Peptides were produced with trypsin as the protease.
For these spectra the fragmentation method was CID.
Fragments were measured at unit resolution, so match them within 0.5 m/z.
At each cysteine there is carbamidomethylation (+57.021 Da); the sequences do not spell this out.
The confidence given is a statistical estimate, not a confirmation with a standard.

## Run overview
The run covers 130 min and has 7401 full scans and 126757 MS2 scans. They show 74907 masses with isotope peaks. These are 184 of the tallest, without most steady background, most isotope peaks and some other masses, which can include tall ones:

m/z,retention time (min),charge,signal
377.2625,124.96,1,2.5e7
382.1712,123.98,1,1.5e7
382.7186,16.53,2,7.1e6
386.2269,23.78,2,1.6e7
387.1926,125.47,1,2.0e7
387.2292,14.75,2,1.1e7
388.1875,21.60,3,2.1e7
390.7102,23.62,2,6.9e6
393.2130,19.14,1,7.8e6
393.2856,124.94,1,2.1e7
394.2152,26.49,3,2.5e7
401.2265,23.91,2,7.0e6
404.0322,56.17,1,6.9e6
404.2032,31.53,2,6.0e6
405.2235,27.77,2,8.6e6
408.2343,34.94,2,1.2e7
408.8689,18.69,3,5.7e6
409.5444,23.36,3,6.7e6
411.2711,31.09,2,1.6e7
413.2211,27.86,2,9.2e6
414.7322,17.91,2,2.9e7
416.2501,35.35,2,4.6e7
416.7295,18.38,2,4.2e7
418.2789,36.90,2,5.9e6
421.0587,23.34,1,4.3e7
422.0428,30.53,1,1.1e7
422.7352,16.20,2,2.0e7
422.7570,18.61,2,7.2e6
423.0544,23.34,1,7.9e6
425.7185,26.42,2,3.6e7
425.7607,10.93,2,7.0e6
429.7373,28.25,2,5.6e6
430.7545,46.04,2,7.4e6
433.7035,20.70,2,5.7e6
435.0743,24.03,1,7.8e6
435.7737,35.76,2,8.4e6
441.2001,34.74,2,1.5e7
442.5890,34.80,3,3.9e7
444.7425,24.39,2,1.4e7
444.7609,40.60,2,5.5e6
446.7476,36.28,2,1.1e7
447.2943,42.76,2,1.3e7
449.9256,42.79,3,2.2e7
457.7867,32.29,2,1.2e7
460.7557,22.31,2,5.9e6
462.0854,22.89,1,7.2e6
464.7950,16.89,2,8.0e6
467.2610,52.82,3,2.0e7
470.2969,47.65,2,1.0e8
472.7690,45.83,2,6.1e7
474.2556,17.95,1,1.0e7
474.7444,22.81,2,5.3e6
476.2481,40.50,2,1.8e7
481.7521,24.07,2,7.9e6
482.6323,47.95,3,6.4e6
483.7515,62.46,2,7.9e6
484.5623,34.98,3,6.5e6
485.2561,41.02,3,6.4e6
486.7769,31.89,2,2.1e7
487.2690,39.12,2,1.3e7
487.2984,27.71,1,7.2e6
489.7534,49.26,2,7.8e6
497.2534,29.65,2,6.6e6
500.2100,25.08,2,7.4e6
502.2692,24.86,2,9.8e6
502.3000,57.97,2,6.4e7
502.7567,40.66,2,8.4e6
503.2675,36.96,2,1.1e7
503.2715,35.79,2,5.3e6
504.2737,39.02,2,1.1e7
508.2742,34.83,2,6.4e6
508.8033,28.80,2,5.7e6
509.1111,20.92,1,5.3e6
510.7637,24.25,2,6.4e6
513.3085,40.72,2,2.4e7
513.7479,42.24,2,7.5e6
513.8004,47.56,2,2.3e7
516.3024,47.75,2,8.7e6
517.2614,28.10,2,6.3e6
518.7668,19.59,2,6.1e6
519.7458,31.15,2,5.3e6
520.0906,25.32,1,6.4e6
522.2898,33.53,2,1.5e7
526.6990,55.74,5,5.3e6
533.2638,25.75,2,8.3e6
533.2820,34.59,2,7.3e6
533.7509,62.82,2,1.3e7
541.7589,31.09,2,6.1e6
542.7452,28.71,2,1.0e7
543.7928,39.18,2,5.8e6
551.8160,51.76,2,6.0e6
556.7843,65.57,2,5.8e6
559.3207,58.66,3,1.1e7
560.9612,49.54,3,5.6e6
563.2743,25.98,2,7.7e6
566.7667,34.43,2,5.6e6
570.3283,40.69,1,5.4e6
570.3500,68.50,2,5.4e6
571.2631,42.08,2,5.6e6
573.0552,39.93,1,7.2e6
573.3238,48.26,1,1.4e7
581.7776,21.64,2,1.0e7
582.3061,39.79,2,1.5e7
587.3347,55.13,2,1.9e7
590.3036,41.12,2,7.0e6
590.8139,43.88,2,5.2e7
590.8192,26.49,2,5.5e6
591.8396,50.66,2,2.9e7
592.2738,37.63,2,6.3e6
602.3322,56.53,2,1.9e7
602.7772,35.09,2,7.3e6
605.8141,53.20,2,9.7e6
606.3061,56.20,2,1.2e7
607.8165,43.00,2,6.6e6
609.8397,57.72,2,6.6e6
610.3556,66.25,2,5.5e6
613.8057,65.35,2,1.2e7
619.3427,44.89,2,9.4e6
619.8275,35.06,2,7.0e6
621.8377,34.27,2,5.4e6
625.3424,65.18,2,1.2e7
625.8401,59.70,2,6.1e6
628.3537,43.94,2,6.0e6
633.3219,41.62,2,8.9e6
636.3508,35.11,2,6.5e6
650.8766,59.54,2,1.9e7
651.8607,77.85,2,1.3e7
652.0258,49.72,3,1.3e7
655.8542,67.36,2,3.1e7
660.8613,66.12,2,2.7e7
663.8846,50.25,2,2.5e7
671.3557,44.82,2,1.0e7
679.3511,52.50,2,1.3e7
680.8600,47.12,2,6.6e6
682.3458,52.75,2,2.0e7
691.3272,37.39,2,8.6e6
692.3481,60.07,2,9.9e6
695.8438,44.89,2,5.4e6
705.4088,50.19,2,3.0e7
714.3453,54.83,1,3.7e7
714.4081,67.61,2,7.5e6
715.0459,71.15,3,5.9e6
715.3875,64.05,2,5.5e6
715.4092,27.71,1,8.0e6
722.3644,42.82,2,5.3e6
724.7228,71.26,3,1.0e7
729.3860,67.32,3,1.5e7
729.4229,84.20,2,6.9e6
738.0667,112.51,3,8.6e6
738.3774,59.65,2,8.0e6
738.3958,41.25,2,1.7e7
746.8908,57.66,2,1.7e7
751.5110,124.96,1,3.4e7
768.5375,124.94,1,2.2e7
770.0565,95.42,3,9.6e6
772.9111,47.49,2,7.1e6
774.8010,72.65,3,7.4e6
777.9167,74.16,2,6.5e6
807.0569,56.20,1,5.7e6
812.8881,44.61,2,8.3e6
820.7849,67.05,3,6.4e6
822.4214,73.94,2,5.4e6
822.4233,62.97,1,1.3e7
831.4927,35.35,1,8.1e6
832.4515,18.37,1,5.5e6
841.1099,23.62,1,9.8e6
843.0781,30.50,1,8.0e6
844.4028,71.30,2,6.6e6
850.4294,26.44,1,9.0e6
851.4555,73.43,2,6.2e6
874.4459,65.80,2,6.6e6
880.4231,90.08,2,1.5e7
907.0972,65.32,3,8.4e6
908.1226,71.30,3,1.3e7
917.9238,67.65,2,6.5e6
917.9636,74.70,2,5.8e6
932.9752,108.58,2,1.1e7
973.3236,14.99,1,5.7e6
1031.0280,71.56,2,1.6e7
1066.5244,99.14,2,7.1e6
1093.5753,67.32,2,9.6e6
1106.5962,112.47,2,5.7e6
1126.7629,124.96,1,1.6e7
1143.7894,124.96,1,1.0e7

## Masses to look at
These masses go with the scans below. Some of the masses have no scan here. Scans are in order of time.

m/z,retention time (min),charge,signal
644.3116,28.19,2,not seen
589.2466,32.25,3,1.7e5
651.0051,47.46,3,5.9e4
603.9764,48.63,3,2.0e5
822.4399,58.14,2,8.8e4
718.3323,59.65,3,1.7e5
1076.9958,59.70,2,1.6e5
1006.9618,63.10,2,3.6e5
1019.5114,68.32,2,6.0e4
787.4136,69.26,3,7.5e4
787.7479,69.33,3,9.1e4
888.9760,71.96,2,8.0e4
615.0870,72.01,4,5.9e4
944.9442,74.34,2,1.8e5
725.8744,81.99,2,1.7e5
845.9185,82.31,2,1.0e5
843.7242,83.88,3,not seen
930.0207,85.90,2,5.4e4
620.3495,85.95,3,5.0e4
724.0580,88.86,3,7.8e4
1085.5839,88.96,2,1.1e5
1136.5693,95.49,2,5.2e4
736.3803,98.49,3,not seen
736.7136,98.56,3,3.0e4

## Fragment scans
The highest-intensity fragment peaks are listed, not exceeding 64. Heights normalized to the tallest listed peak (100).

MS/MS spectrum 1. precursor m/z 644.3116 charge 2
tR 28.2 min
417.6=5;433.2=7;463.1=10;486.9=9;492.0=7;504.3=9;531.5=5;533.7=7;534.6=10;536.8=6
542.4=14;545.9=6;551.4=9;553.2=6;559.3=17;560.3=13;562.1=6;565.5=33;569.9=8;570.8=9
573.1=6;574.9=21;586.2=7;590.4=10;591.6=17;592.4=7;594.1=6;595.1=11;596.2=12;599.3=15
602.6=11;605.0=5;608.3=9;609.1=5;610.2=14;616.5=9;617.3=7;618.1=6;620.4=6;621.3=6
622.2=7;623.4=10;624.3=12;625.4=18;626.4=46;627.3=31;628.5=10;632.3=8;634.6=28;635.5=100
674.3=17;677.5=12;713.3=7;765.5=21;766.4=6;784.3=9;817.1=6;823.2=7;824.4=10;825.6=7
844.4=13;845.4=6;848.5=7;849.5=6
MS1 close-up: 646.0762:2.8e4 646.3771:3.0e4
Peaks accounted for: 433.2 y_5; 504.3 y_6 +A; 674.3 y_8 +VA; 844.4 y_10 +GI; 486.9 y_12^2 +GA; 551.4 y_13^2 +E; 713.3 b_8; 784.3 b_9 +A; 596.2 b_7-H2O; 635.5 precursor-H2O^2; 845.4 y_10 M+1
Match: GEEGAGIVAAGGDGK
Posterior probability: 0.99

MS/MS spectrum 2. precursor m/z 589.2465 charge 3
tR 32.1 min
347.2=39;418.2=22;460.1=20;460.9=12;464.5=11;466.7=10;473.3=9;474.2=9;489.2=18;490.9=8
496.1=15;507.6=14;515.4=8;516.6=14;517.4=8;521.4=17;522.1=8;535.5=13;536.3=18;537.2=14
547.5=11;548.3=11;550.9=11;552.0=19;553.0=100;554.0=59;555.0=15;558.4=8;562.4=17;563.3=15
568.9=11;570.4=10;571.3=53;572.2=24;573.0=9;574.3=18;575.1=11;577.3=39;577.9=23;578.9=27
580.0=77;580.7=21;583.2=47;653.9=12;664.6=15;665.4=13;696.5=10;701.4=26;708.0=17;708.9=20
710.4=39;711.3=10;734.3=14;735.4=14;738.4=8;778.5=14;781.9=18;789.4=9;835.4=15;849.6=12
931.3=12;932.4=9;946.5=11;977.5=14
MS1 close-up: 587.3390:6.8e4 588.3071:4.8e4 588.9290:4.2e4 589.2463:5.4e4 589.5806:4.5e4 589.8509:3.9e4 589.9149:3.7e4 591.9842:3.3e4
Peaks accounted for: 347.2 y_3 +GDR; 460.1 y_4 +I; 574.3 y_5 +N; 734.3 y_6 +C; 835.4 y_7 +T; 418.2 y_7^2; 708.9 y_12^2; 931.3 b_8; 516.6 b_9^2 +T; 653.9 b_11^2 +CN; 710.4 b_12^2 +I; 932.4 b_8 M+1
Match: FMAHDEAETCNIGDR
Posterior probability: 0.99

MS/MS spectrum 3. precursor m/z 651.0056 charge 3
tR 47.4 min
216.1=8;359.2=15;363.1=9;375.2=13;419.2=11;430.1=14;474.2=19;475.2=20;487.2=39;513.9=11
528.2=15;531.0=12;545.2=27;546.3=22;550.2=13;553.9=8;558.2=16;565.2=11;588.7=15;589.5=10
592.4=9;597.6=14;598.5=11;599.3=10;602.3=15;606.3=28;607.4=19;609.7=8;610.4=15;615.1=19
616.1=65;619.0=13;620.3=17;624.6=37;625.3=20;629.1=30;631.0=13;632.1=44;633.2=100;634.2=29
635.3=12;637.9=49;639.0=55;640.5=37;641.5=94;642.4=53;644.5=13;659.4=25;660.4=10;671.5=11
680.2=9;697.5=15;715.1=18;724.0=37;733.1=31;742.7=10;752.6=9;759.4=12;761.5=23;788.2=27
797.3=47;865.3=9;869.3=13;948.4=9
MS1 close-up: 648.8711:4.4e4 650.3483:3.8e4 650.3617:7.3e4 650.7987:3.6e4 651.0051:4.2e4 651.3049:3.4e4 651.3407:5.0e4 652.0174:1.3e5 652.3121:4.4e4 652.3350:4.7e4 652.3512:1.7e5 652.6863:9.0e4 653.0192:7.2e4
Peaks accounted for: 359.2 y_3 +PDK; 430.1 y_4 +A; 216.1 y_4^2; 487.2 y_5 +G; 558.2 y_6 +A; 659.4 y_7 +T; 616.1 y_13^2; 948.4 b_8; 553.9 b_10^2 +GT; 597.6 b_11^2 +S; 697.5 b_13^2 +VT; 733.1 b_14^2 +A; 761.5 b_15^2 +G; 797.3 b_16^2 +A; 637.9 b_12-H2O^2; 724.0 b_14-H2O^2; 660.4 y_7 M+1
Match: AVNHIWQVGTSVTAGAPDK
Posterior probability: 0.99

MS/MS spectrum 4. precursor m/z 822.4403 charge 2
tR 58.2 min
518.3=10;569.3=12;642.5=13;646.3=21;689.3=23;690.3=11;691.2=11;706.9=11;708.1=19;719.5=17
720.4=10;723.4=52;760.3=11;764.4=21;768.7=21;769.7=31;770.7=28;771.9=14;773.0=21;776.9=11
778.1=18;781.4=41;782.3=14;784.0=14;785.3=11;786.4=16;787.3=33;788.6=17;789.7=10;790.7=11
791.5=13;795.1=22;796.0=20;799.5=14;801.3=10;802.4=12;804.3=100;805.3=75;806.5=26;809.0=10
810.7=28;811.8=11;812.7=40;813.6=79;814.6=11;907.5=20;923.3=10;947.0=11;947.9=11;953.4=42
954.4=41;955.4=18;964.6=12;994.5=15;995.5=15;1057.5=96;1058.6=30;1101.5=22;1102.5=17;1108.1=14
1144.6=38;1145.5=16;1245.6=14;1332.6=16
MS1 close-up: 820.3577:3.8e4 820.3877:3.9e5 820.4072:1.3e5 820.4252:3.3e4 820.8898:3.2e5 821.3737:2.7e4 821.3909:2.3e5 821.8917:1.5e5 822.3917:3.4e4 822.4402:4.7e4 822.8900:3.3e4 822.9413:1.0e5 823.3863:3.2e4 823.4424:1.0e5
Peaks accounted for: 518.3 y_4; 646.3 y_6 +GA; 1057.5 y_9 +PQW; 1144.6 y_10 +S; 1245.6 y_11 +T; 1332.6 y_12 +S; 723.4 y_13^2 +I; 773.0 y_14^2 +V; 569.3 b_6-H2O; 813.6 precursor-H2O^2; 1058.6 y_9 M+1; 1145.5 y_10 M+1
Match: VVISTSPQWGAELTR
Posterior probability: 0.99

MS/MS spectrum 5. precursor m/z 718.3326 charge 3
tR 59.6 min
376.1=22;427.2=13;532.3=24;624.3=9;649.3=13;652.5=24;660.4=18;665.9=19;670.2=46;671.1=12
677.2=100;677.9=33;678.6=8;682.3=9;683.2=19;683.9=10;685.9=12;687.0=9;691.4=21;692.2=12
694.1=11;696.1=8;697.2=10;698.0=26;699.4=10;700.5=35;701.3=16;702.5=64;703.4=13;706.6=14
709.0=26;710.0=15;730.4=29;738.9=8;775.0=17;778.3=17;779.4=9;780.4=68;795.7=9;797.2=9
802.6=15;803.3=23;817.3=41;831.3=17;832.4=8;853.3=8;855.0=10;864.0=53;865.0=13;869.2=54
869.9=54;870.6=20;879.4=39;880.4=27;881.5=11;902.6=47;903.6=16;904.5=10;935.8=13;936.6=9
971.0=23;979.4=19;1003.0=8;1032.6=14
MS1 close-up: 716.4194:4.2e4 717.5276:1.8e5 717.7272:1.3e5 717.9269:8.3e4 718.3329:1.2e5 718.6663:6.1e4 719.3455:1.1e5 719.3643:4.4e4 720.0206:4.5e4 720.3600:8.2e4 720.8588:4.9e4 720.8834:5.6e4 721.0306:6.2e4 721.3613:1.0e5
Peaks accounted for: 532.3 y_4; 660.4 y_5 +Q; 864.0 y_14^2; 971.0 y_16^2 +DV; 427.2 b_4
Match: LVDVPEMNYTSEDQPYPR
Posterior probability: 0.90

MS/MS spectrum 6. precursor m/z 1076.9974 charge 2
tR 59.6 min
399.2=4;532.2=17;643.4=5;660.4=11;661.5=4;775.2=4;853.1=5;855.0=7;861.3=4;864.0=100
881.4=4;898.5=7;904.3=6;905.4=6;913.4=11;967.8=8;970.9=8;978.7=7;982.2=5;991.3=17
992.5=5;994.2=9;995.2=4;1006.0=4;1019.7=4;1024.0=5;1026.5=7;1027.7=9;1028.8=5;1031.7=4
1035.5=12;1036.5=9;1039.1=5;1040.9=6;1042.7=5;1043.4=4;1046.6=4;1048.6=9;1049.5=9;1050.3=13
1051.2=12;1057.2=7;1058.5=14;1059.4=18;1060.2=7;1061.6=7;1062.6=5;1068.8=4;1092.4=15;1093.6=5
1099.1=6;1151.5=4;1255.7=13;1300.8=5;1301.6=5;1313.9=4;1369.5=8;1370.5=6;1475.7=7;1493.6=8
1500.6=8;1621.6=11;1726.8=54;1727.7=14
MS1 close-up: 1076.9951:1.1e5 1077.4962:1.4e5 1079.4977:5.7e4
Same neutral mass as scan 5, at another charge and at about the same time. Shared peaks include scan 5's y_4, y_5, y_14^2 and y_16^2.
Peaks accounted for: 532.2 y_4; 660.4 y_5 +Q; 775.2 y_6 +D; 904.3 y_7 +E; 991.3 y_8 +S; 1092.4 y_9 +T; 1255.7 y_10 +Y; 1369.5 y_11 +N; 1500.6 y_12 +M; 1726.8 y_14 +PE; 864.0 y_14^2; 913.4 y_15^2 +V; 970.9 y_16^2 +D; 898.5 b_8; 1061.6 b_9 +Y; 1493.6 b_13; 1621.6 b_14 +Q; 881.4 b_8-NH3; 1043.4 b_9-H2O; 1475.7 b_13-H2O; 399.2 a_4; 661.5 y_5 M+1; 1062.6 b_9 M+1; 1093.6 y_9 M+1; 1370.5 y_11 M+1; 1727.7 y_14 M+1
Match: LVDVPEMNYTSEDQPYPR
Posterior probability: 0.99

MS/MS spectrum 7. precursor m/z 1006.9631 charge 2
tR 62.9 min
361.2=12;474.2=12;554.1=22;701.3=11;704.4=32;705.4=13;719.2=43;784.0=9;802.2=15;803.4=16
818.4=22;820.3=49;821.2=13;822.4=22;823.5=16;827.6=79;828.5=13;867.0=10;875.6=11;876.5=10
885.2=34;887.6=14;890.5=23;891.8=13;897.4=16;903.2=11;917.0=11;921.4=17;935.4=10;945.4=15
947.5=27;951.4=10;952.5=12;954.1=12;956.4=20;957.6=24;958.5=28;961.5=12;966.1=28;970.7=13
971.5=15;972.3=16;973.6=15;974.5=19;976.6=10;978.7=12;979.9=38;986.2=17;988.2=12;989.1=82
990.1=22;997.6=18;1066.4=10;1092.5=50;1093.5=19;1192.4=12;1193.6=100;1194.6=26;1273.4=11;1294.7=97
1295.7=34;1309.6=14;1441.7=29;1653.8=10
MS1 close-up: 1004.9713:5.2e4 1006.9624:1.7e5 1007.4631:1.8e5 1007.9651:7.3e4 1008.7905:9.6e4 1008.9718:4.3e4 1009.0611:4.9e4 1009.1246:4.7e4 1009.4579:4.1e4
Peaks accounted for: 361.2 y_3 +TIK; 474.2 y_4 +L; 704.4 y_6 +TE; 803.4 y_7 +V; 890.5 y_8 +S; 1092.5 y_10 +SD; 1193.6 y_11 +T; 1294.7 y_12 +T; 1441.7 y_13 +F; 1653.8 y_15 +PD; 827.6 y_15^2; 885.2 y_16^2 +D; 719.2 b_6; 820.3 b_7 +T; 921.4 b_8 +T; 1309.6 b_12; 554.1 b_5-H2O; 701.3 b_6-H2O; 802.2 b_7-H2O; 903.2 b_8-H2O; 1192.4 b_11-H2O; 705.4 y_6 M+1; 821.2 b_7 M+1; 1093.5 y_10 M+1; 1194.6 y_11 M+1; 1295.7 y_12 M+1
Match: EDDPDFTTSDSVTELTIK
Posterior probability: 0.99

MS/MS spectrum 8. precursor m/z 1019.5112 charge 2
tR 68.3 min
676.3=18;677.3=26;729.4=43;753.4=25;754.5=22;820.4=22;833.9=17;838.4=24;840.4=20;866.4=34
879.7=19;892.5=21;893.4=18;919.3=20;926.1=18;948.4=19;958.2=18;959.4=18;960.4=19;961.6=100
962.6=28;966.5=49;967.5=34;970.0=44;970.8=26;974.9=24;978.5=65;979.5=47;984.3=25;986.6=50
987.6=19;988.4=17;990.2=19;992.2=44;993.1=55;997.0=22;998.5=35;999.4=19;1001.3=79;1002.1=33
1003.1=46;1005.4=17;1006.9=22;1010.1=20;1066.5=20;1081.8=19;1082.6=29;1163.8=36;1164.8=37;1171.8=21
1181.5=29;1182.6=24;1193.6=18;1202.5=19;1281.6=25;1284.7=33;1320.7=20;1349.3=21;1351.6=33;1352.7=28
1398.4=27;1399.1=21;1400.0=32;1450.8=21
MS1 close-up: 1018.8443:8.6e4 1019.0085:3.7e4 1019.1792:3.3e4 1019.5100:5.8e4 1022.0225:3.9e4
Peaks accounted for: 753.4 y_6; 866.4 y_7 +L; 979.5 y_8 +L; 1066.5 y_9 +S; 1181.5 y_10 +D; 1351.6 y_12 +AV; 676.3 y_12^2; 1450.8 y_13 +V; 926.1 y_18^2; 1284.7 b_14; 838.4 b_10-H2O; 1010.1 precursor-H2O^2; 1182.6 y_10 M+1; 1352.7 y_12 M+1
Match: ADNASGAVAVDSLLNYETVK selected as M+1
Posterior probability: 0.99

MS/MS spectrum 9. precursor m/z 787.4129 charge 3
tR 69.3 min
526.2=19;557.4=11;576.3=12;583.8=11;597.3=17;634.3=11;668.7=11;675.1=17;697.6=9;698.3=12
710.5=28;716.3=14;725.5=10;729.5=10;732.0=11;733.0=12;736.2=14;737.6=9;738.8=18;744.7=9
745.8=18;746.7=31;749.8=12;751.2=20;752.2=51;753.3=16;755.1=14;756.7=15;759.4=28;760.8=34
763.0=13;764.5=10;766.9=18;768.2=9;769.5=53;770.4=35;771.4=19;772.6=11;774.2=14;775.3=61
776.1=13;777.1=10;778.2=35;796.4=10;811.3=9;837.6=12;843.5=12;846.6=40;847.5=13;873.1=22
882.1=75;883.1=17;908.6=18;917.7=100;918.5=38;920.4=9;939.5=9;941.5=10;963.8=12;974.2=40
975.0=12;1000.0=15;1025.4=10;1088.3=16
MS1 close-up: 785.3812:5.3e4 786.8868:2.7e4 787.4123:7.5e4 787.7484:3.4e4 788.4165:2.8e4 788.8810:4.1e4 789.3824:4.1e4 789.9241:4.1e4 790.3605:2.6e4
Peaks accounted for: 576.3 y_6; 557.4 y_11^2; 732.0 y_14^2 +DFS; 846.6 y_16^2 +TQ; 882.1 y_17^2 +A; 917.7 y_18^2 +A; 974.2 y_19^2 +L; 1088.3 y_21^2 +DL; 526.2 b_5; 597.3 b_6 +A; 769.5 b_8 +AT
Match: LADLLAATQDFSTSHIVVAGSSR selected as M+1
Posterior probability: 0.99

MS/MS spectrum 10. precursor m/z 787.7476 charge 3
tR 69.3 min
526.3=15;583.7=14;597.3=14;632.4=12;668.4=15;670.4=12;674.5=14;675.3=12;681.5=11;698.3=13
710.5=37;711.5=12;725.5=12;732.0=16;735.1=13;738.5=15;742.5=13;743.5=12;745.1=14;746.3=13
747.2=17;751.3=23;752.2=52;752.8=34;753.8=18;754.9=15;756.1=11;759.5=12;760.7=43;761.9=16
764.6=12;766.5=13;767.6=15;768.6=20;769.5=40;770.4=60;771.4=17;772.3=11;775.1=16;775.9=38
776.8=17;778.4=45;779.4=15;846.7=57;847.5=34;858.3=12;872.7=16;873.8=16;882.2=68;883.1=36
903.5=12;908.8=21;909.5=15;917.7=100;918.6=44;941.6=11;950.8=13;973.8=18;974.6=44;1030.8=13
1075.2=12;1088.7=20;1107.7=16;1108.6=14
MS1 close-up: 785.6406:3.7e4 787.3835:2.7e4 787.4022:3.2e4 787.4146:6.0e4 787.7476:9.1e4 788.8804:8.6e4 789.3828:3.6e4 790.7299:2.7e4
Peaks accounted for: 732.0 y_14^2; 846.7 y_16^2 +TQ; 882.2 y_17^2 +A; 917.7 y_18^2 +A; 1030.8 y_20^2 +LL; 526.3 b_5; 597.3 b_6 +A; 668.4 b_7 +A; 769.5 b_8 +T; 674.5 y_13^2 or b_13^2
Match: LADLLAATQDFSTSHIVVAGSSR selected as M+2
Posterior probability: 0.90

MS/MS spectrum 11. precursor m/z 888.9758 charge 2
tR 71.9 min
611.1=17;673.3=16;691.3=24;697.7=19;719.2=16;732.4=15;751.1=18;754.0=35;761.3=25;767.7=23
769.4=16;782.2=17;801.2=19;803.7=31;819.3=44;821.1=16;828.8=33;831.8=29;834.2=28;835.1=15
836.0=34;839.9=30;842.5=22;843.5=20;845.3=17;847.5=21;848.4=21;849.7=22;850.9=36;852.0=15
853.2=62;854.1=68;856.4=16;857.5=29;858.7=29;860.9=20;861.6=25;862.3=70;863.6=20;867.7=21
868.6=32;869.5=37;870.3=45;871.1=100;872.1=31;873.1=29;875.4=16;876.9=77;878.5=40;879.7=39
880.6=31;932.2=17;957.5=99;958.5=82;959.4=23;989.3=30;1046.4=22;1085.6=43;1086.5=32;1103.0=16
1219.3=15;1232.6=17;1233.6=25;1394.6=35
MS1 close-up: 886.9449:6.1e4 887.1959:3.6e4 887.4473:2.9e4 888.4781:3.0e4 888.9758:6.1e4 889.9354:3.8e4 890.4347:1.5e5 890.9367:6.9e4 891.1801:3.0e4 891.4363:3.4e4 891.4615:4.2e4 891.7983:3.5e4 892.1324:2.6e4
Peaks accounted for: 957.5 y_9; 1085.6 y_10 +Q; 1232.6 y_11 +F; 691.3 b_6; 819.3 b_7 +Q; 673.3 b_6-H2O; 1086.5 y_10 M+1
Match: EILSTFQPLDDVAISK selected as M+1
Posterior probability: 0.80

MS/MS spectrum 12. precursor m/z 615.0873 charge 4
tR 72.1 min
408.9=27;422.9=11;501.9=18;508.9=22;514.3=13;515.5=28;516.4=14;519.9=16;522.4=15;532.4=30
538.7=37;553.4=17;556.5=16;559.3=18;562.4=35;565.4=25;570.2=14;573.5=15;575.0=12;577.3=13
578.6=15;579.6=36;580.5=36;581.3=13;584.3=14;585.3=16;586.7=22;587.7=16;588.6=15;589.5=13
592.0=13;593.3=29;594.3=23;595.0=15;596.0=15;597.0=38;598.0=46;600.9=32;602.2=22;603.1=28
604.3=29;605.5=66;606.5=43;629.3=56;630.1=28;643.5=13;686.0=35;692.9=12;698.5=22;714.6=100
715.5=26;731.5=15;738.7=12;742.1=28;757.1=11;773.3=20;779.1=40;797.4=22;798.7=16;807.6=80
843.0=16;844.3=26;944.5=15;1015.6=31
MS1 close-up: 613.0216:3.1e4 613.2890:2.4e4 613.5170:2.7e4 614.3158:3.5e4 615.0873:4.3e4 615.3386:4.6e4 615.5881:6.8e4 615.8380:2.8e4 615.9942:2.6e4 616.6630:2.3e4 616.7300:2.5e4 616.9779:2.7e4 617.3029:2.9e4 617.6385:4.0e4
Peaks accounted for: 629.3 y_10^2; 686.0 y_11^2 +L; 714.6 y_12^2 +G; 779.1 y_13^2 +E; 807.6 y_14^2 +G; 538.7 y_14^3; 843.0 y_15^2 +A; 562.4 y_15^3; 773.3 b_6; 422.9 b_7^2 +A; 600.9 b_11^2
Match: LDHLFFAGEGLQIQEFRPVIK
Posterior probability: 0.90

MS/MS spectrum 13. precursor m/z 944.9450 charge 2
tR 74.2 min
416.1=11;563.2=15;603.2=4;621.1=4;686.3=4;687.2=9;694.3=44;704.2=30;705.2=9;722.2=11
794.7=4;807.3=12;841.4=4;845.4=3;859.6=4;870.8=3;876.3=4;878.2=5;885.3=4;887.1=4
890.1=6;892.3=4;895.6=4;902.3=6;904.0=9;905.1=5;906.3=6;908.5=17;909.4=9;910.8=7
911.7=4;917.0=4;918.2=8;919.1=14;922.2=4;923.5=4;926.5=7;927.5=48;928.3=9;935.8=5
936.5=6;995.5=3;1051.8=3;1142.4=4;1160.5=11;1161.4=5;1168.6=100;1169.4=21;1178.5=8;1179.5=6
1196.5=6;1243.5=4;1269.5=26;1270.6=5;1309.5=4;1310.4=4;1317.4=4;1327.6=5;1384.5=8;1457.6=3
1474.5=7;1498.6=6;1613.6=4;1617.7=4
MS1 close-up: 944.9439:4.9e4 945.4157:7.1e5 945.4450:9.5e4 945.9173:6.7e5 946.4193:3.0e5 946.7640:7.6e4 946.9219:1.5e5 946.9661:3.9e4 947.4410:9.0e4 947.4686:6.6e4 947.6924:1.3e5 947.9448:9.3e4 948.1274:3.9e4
Peaks accounted for: 908.5 y_7; 995.5 y_8 +S; 1142.4 y_9 +F; 1617.7 b_16; 876.3 b_10-H2O; 909.4 y_7 M+1
Match: NSVSGSGGTFSFDNLFPR
Posterior probability: 0.90

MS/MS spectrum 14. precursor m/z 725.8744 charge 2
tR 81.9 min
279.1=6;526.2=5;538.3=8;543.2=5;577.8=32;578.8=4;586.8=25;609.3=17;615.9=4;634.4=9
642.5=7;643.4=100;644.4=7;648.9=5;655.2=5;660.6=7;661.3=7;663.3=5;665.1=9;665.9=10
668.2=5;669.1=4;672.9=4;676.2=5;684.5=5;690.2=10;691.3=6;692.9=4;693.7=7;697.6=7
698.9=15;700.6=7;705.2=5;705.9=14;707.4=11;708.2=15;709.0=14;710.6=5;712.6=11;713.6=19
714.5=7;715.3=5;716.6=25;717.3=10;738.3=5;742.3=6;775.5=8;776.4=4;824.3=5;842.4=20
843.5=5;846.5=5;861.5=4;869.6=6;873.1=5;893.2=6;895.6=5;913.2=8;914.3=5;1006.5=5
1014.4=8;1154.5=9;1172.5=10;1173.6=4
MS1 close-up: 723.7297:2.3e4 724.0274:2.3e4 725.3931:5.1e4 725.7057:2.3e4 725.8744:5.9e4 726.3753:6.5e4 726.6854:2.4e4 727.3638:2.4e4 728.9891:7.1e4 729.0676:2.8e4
Peaks accounted for: 279.1 y_2 +LF; 538.3 y_5 +TSA; 609.3 y_6 +A; 738.3 y_7 +E; 543.2 b_5; 642.5 b_6 +V; 713.6 b_7 +A; 842.4 b_8 +E; 913.2 b_9 +A; 1014.4 b_10 +T; 1172.5 b_12 +SA; 526.2 b_5-NH3; 824.3 b_8-H2O; 1154.5 b_12-H2O; 716.6 precursor-H2O^2; 714.5 b_7 M+1; 843.5 b_8 M+1; 914.3 b_9 M+1; 1173.6 b_12 M+1
Match: QVVSEVAEATSALF
Posterior probability: 0.98

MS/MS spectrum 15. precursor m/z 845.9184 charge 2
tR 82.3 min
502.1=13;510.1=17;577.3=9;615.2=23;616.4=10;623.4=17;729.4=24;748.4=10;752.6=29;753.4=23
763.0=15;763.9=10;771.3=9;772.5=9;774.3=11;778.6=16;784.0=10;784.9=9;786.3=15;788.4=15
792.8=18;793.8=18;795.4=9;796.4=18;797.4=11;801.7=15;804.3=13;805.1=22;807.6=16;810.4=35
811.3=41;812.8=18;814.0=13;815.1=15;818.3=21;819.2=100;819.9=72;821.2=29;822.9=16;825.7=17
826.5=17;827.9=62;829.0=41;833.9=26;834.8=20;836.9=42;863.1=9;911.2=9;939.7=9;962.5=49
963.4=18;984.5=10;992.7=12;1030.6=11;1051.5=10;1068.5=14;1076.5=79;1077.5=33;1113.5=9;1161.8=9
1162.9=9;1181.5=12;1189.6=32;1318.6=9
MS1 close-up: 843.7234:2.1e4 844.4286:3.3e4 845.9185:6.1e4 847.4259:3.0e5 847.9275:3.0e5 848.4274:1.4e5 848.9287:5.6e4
Peaks accounted for: 510.1 y_4; 623.4 y_5 +L; 962.5 y_8 +PLE; 1076.5 y_9 +N; 1189.6 y_10 +I; 1318.6 y_11 +E; 810.4 y_13^2 +DW; 502.1 b_4; 615.2 b_5 +I; 729.4 b_6 +N; 1068.5 b_9 +PLE; 1181.5 b_10 +L; 836.9 precursor-H2O^2; 616.4 b_5 M+1; 963.4 y_8 M+1; 1077.5 y_9 M+1
Match: ADWEINPLELDFTK
Posterior probability: 0.99

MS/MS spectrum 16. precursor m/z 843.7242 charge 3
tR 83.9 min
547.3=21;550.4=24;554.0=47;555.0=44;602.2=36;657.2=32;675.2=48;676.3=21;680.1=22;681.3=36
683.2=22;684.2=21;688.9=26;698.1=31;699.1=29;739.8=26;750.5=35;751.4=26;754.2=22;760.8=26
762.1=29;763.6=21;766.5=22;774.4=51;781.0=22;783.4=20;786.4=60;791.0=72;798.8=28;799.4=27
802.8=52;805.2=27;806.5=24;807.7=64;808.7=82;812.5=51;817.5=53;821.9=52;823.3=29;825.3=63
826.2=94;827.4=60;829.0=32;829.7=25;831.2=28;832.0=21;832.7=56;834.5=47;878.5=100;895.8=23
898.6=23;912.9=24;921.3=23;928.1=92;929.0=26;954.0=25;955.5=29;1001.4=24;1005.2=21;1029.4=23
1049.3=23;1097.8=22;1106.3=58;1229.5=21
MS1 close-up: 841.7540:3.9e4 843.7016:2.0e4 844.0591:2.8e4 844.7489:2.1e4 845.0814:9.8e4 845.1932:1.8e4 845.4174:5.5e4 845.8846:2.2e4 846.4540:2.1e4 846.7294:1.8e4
Peaks accounted for: 547.3 y_5; 675.2 y_6 +Q; 774.4 y_7 +V; 1029.4 y_10 +ALA; 1229.5 y_12 +EA; 1001.4 b_8; 786.4 b_14^2; 878.5 b_16^2 +LA; 928.1 b_17^2 +V; 1106.3 b_20^2 +QDL; 676.3 y_6 M+1
Match: CFGFVNFESPDEAALAVQDLN(+0.98)GK
Posterior probability: 0.75

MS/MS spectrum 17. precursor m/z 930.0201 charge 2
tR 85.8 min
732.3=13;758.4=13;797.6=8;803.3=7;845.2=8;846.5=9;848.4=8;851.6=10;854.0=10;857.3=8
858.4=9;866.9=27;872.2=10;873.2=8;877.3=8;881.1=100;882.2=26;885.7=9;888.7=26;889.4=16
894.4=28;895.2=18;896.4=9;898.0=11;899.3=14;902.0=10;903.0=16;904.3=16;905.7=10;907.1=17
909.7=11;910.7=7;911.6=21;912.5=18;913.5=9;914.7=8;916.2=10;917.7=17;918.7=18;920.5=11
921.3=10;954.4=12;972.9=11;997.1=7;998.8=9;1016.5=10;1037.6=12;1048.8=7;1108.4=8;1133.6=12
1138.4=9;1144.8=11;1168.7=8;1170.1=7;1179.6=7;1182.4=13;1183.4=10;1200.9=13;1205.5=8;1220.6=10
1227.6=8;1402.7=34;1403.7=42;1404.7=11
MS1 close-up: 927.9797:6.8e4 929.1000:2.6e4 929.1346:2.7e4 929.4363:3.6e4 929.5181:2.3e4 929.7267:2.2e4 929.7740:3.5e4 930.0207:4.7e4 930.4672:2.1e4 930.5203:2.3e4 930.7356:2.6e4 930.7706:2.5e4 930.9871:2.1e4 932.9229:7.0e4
Peaks accounted for: 732.3 y_7; 803.3 y_8 +A; 1402.7 y_13; 851.6 y_16^2 +LSV; 1037.6 b_10-H2O; 920.5 precursor-H2O^2
Match: GVLSVPEFILAGDNLVSK selected as M+1
Posterior probability: 0.60
Alternative assignments: GAVAAGLVGFLGMGLDRVR - 0.15

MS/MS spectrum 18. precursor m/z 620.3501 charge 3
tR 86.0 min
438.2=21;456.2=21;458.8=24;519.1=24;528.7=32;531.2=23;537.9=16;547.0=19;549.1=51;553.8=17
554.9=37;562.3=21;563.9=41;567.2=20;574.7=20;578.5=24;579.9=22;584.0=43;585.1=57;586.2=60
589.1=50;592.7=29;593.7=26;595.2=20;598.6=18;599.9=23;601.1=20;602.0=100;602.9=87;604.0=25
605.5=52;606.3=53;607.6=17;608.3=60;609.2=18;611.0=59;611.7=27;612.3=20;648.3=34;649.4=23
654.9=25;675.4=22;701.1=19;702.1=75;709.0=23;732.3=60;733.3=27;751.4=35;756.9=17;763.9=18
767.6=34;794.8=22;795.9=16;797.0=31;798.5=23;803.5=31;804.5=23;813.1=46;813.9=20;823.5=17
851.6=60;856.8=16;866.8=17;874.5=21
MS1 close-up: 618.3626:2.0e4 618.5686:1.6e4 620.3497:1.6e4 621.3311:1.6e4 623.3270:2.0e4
Peaks accounted for: 675.4 y_6; 732.3 y_7 +G; 803.5 y_8 +A; 458.8 y_9^2 +L; 589.1 y_11^2 +FI; 702.1 y_13^2 +PE; 751.4 y_14^2 +V; 794.8 y_15^2 +S; 851.6 y_16^2 +L; 456.2 b_5; 528.7 b_10^2; 563.9 b_11^2 +A; 813.1 b_16^2; 733.3 y_7 M+1
Match: GVLSVPEFILAGDNLVSK selected as M+1
Posterior probability: 0.99

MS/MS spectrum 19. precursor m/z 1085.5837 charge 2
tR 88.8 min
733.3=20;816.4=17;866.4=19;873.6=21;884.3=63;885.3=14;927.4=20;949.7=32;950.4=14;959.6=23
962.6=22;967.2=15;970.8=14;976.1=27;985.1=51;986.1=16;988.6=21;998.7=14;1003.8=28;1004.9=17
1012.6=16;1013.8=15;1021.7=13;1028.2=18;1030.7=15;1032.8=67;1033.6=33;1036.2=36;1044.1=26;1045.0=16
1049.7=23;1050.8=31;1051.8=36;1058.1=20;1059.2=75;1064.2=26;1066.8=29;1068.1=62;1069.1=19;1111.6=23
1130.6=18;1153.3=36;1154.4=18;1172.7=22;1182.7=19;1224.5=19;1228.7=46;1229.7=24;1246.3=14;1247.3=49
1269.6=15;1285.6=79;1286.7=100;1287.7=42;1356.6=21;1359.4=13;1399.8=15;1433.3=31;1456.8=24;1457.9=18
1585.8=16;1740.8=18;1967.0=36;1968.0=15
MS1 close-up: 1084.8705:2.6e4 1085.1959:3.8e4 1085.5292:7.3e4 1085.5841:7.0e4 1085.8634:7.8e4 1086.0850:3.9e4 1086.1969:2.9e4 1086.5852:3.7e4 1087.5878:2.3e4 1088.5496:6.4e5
Peaks accounted for: 873.6 y_8; 988.6 y_9 +D; 1059.2 y_10 +A; 1172.7 y_11 +I; 1286.7 y_12 +N; 1399.8 y_13 +L; 1456.8 y_14 +G; 1585.8 y_15 +E; 884.3 b_9; 998.7 b_10 +N; 1111.6 b_11 +I; 1182.7 b_12 +A; 1740.8 b_17; 1967.0 b_19 +LI; 866.4 b_9-H2O; 1269.6 y_12-NH3 or a_13; 885.3 b_9 M+1; 1287.7 y_12 M+1; 1457.9 y_14 M+1; 1968.0 b_19 M+1
Match: ALATEVEGLNIADDVTQLIGK
Posterior probability: 0.99

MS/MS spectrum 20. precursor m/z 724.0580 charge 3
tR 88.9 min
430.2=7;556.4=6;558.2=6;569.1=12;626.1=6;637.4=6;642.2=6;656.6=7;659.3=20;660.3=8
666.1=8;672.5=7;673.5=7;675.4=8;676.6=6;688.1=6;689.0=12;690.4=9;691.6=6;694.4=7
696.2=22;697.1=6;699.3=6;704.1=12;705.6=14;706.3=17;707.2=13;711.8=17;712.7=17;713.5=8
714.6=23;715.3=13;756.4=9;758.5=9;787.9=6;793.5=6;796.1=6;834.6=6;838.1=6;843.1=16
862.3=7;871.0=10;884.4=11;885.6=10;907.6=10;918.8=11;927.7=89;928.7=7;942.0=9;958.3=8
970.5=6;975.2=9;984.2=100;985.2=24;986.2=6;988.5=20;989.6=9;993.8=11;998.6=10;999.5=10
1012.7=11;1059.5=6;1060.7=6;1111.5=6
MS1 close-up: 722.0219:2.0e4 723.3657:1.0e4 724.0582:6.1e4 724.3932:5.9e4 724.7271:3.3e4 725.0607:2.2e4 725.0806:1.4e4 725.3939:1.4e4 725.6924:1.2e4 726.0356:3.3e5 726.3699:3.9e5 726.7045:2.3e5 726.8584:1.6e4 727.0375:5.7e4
The same neutral mass as scan 19, at another charge and at about the same time. Shared peaks include scan 19's b_9, b_10, b_11, y_9 and y_10.
Peaks accounted for: 430.2 y_4; 558.2 y_5 +Q; 659.3 y_6 +T; 758.5 y_7 +V; 988.5 y_9 +DD; 1059.5 y_10 +A; 793.5 y_15^2; 843.1 y_16^2 +V; 907.6 y_17^2 +E; 958.3 y_18^2 +T; 993.8 y_19^2 +A; 884.4 b_9; 998.6 b_10 +N; 1111.5 b_11 +I; 556.4 b_11^2; 756.4 b_15^2; 871.0 b_17^2 +TQ; 927.7 b_18^2 +L; 984.2 b_19^2 +I; 1012.7 b_20^2 +G; 975.2 b_19-H2O^2; 660.3 y_6 M+1; 989.6 y_9 M+1
Match: ALATEVEGLNIADDVTQLIGK
Posterior probability: 0.99

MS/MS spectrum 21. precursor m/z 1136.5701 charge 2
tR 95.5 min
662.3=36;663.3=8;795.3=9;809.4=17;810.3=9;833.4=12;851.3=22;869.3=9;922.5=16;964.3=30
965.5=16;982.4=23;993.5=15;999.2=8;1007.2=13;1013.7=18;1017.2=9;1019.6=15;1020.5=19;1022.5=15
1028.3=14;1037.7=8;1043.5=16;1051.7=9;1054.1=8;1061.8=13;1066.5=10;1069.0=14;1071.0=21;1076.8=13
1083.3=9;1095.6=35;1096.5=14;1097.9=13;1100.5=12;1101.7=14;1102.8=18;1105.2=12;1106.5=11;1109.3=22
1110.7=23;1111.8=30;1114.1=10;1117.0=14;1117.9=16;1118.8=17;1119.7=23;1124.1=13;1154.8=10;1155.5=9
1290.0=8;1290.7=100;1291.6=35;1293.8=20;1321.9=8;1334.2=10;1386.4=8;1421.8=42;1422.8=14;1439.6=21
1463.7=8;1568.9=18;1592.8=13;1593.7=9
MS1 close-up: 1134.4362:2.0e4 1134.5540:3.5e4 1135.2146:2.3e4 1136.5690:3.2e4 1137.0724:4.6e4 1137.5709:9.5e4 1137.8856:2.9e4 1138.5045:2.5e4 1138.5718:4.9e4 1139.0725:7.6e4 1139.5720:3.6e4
Peaks accounted for: 662.3 y_6; 809.4 y_7 +F; 922.5 y_8 +L; 993.5 y_9 +A; 1106.5 y_10 +L; 1290.7 y_12 +PS; 1421.8 y_13 +M; 1568.9 y_14 +F; 851.3 b_8; 982.4 b_9 +M; 1463.7 b_14; 833.4 b_8-H2O; 964.3 b_9-H2O; 1592.8 b_15-H2O; 663.3 y_6 M+1; 810.3 y_7 M+1; 965.5 b_9-H2O M+1; 1291.6 y_12 M+1; 1422.8 y_13 M+1; 1593.7 b_15-H2O M+1
Match: TDTLDGTFMPSLALFGGYRPL
Posterior probability: 0.99

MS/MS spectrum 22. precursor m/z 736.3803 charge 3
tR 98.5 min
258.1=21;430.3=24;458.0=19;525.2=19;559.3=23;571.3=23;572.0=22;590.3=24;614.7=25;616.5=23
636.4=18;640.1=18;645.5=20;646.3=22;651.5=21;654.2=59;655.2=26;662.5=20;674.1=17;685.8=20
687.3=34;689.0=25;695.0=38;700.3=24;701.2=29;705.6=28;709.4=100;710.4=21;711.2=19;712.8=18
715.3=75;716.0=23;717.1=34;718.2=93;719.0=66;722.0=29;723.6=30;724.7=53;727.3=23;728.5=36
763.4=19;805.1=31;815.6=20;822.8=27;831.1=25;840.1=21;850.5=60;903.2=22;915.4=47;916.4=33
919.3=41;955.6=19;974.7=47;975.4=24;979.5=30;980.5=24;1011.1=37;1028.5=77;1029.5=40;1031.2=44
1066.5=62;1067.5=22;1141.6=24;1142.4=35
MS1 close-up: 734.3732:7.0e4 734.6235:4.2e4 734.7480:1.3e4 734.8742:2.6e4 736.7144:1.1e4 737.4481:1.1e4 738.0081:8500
Peaks accounted for: 430.3 y_4; 559.3 y_5 +E; 687.3 y_6 +Q; 850.5 y_7 +Y; 979.5 y_8 +E; 1066.5 y_9 +S; 590.3 y_10^2 +I; 919.3 y_16^2; 975.4 y_17^2 +L; 1011.1 y_18^2 +A; 258.1 b_3 +DAA; 915.4 b_9; 1028.5 b_10 +L; 1141.6 b_11 +I; 571.3 b_11^2; 614.7 b_12^2 +S; 974.7 b_18^2; 1031.2 b_19^2 +L; 916.4 b_9 M+1; 980.5 y_8 M+1; 1029.5 b_10 M+1; 1067.5 y_9 M+1
Match: DAALECAALLISEYQEGLLK
Posterior probability: 0.99

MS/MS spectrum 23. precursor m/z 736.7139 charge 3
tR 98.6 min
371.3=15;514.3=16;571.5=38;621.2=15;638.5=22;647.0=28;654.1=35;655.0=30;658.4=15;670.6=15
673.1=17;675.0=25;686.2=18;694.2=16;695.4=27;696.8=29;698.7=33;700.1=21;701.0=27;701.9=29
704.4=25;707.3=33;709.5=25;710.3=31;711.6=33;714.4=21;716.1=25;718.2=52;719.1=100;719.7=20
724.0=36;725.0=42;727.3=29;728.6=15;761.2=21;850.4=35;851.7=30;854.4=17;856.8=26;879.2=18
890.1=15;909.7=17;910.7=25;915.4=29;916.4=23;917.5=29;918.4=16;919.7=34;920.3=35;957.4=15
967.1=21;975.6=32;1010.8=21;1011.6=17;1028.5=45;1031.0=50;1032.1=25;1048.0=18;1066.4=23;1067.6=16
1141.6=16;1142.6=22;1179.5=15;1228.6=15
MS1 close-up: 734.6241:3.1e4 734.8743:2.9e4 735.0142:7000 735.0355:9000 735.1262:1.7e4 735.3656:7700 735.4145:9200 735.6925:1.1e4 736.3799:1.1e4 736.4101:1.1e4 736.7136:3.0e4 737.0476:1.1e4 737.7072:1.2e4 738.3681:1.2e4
Peaks accounted for: 850.4 y_7; 1066.4 y_9 +SE; 1179.5 y_10 +I; 647.0 y_11^2 +L; 854.4 y_15^2; 975.6 y_17^2 +LE; 371.3 b_4; 915.4 b_9; 1028.5 b_10 +L; 1141.6 b_11 +I; 571.5 b_11^2; 1228.6 b_12 +S; 1031.0 b_19^2; 1067.6 y_9 M+1
Match: DAALECAALLISEYQEGLLK selected as M+1
Posterior probability: 0.90

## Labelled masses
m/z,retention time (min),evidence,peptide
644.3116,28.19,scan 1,GEEGAGIVAAGGDGK
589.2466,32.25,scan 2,FMAHDEAETCNIGDR
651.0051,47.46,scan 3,AVNHIWQVGTSVTAGAPDK
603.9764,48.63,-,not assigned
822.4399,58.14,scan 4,VVISTSPQWGAELTR
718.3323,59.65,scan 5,LVDVPEMNYTSEDQPYPR
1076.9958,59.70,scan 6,LVDVPEMNYTSEDQPYPR
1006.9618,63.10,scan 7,EDDPDFTTSDSVTELTIK
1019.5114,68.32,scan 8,ADNASGAVAVDSLLNYETVK selected as M+1
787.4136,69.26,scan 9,LADLLAATQDFSTSHIVVAGSSR selected as M+1
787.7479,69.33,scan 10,LADLLAATQDFSTSHIVVAGSSR selected as M+2
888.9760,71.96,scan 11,EILSTFQPLDDVAISK selected as M+1 (uncertain)
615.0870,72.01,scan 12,LDHLFFAGEGLQIQEFRPVIK
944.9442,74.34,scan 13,NSVSGSGGTFSFDNLFPR
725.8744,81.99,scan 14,QVVSEVAEATSALF
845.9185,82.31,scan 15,ADWEINPLELDFTK
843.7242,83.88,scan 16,CFGFVNFESPDEAALAVQDLN(+0.98)GK (uncertain)
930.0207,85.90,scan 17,GVLSVPEFILAGDNLVSK selected as M+1 (uncertain)
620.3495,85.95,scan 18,GVLSVPEFILAGDNLVSK selected as M+1
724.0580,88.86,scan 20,ALATEVEGLNIADDVTQLIGK
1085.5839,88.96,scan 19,ALATEVEGLNIADDVTQLIGK
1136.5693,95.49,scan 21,TDTLDGTFMPSLALFGGYRPL
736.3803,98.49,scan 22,DAALECAALLISEYQEGLLK
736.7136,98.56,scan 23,DAALECAALLISEYQEGLLK selected as M+1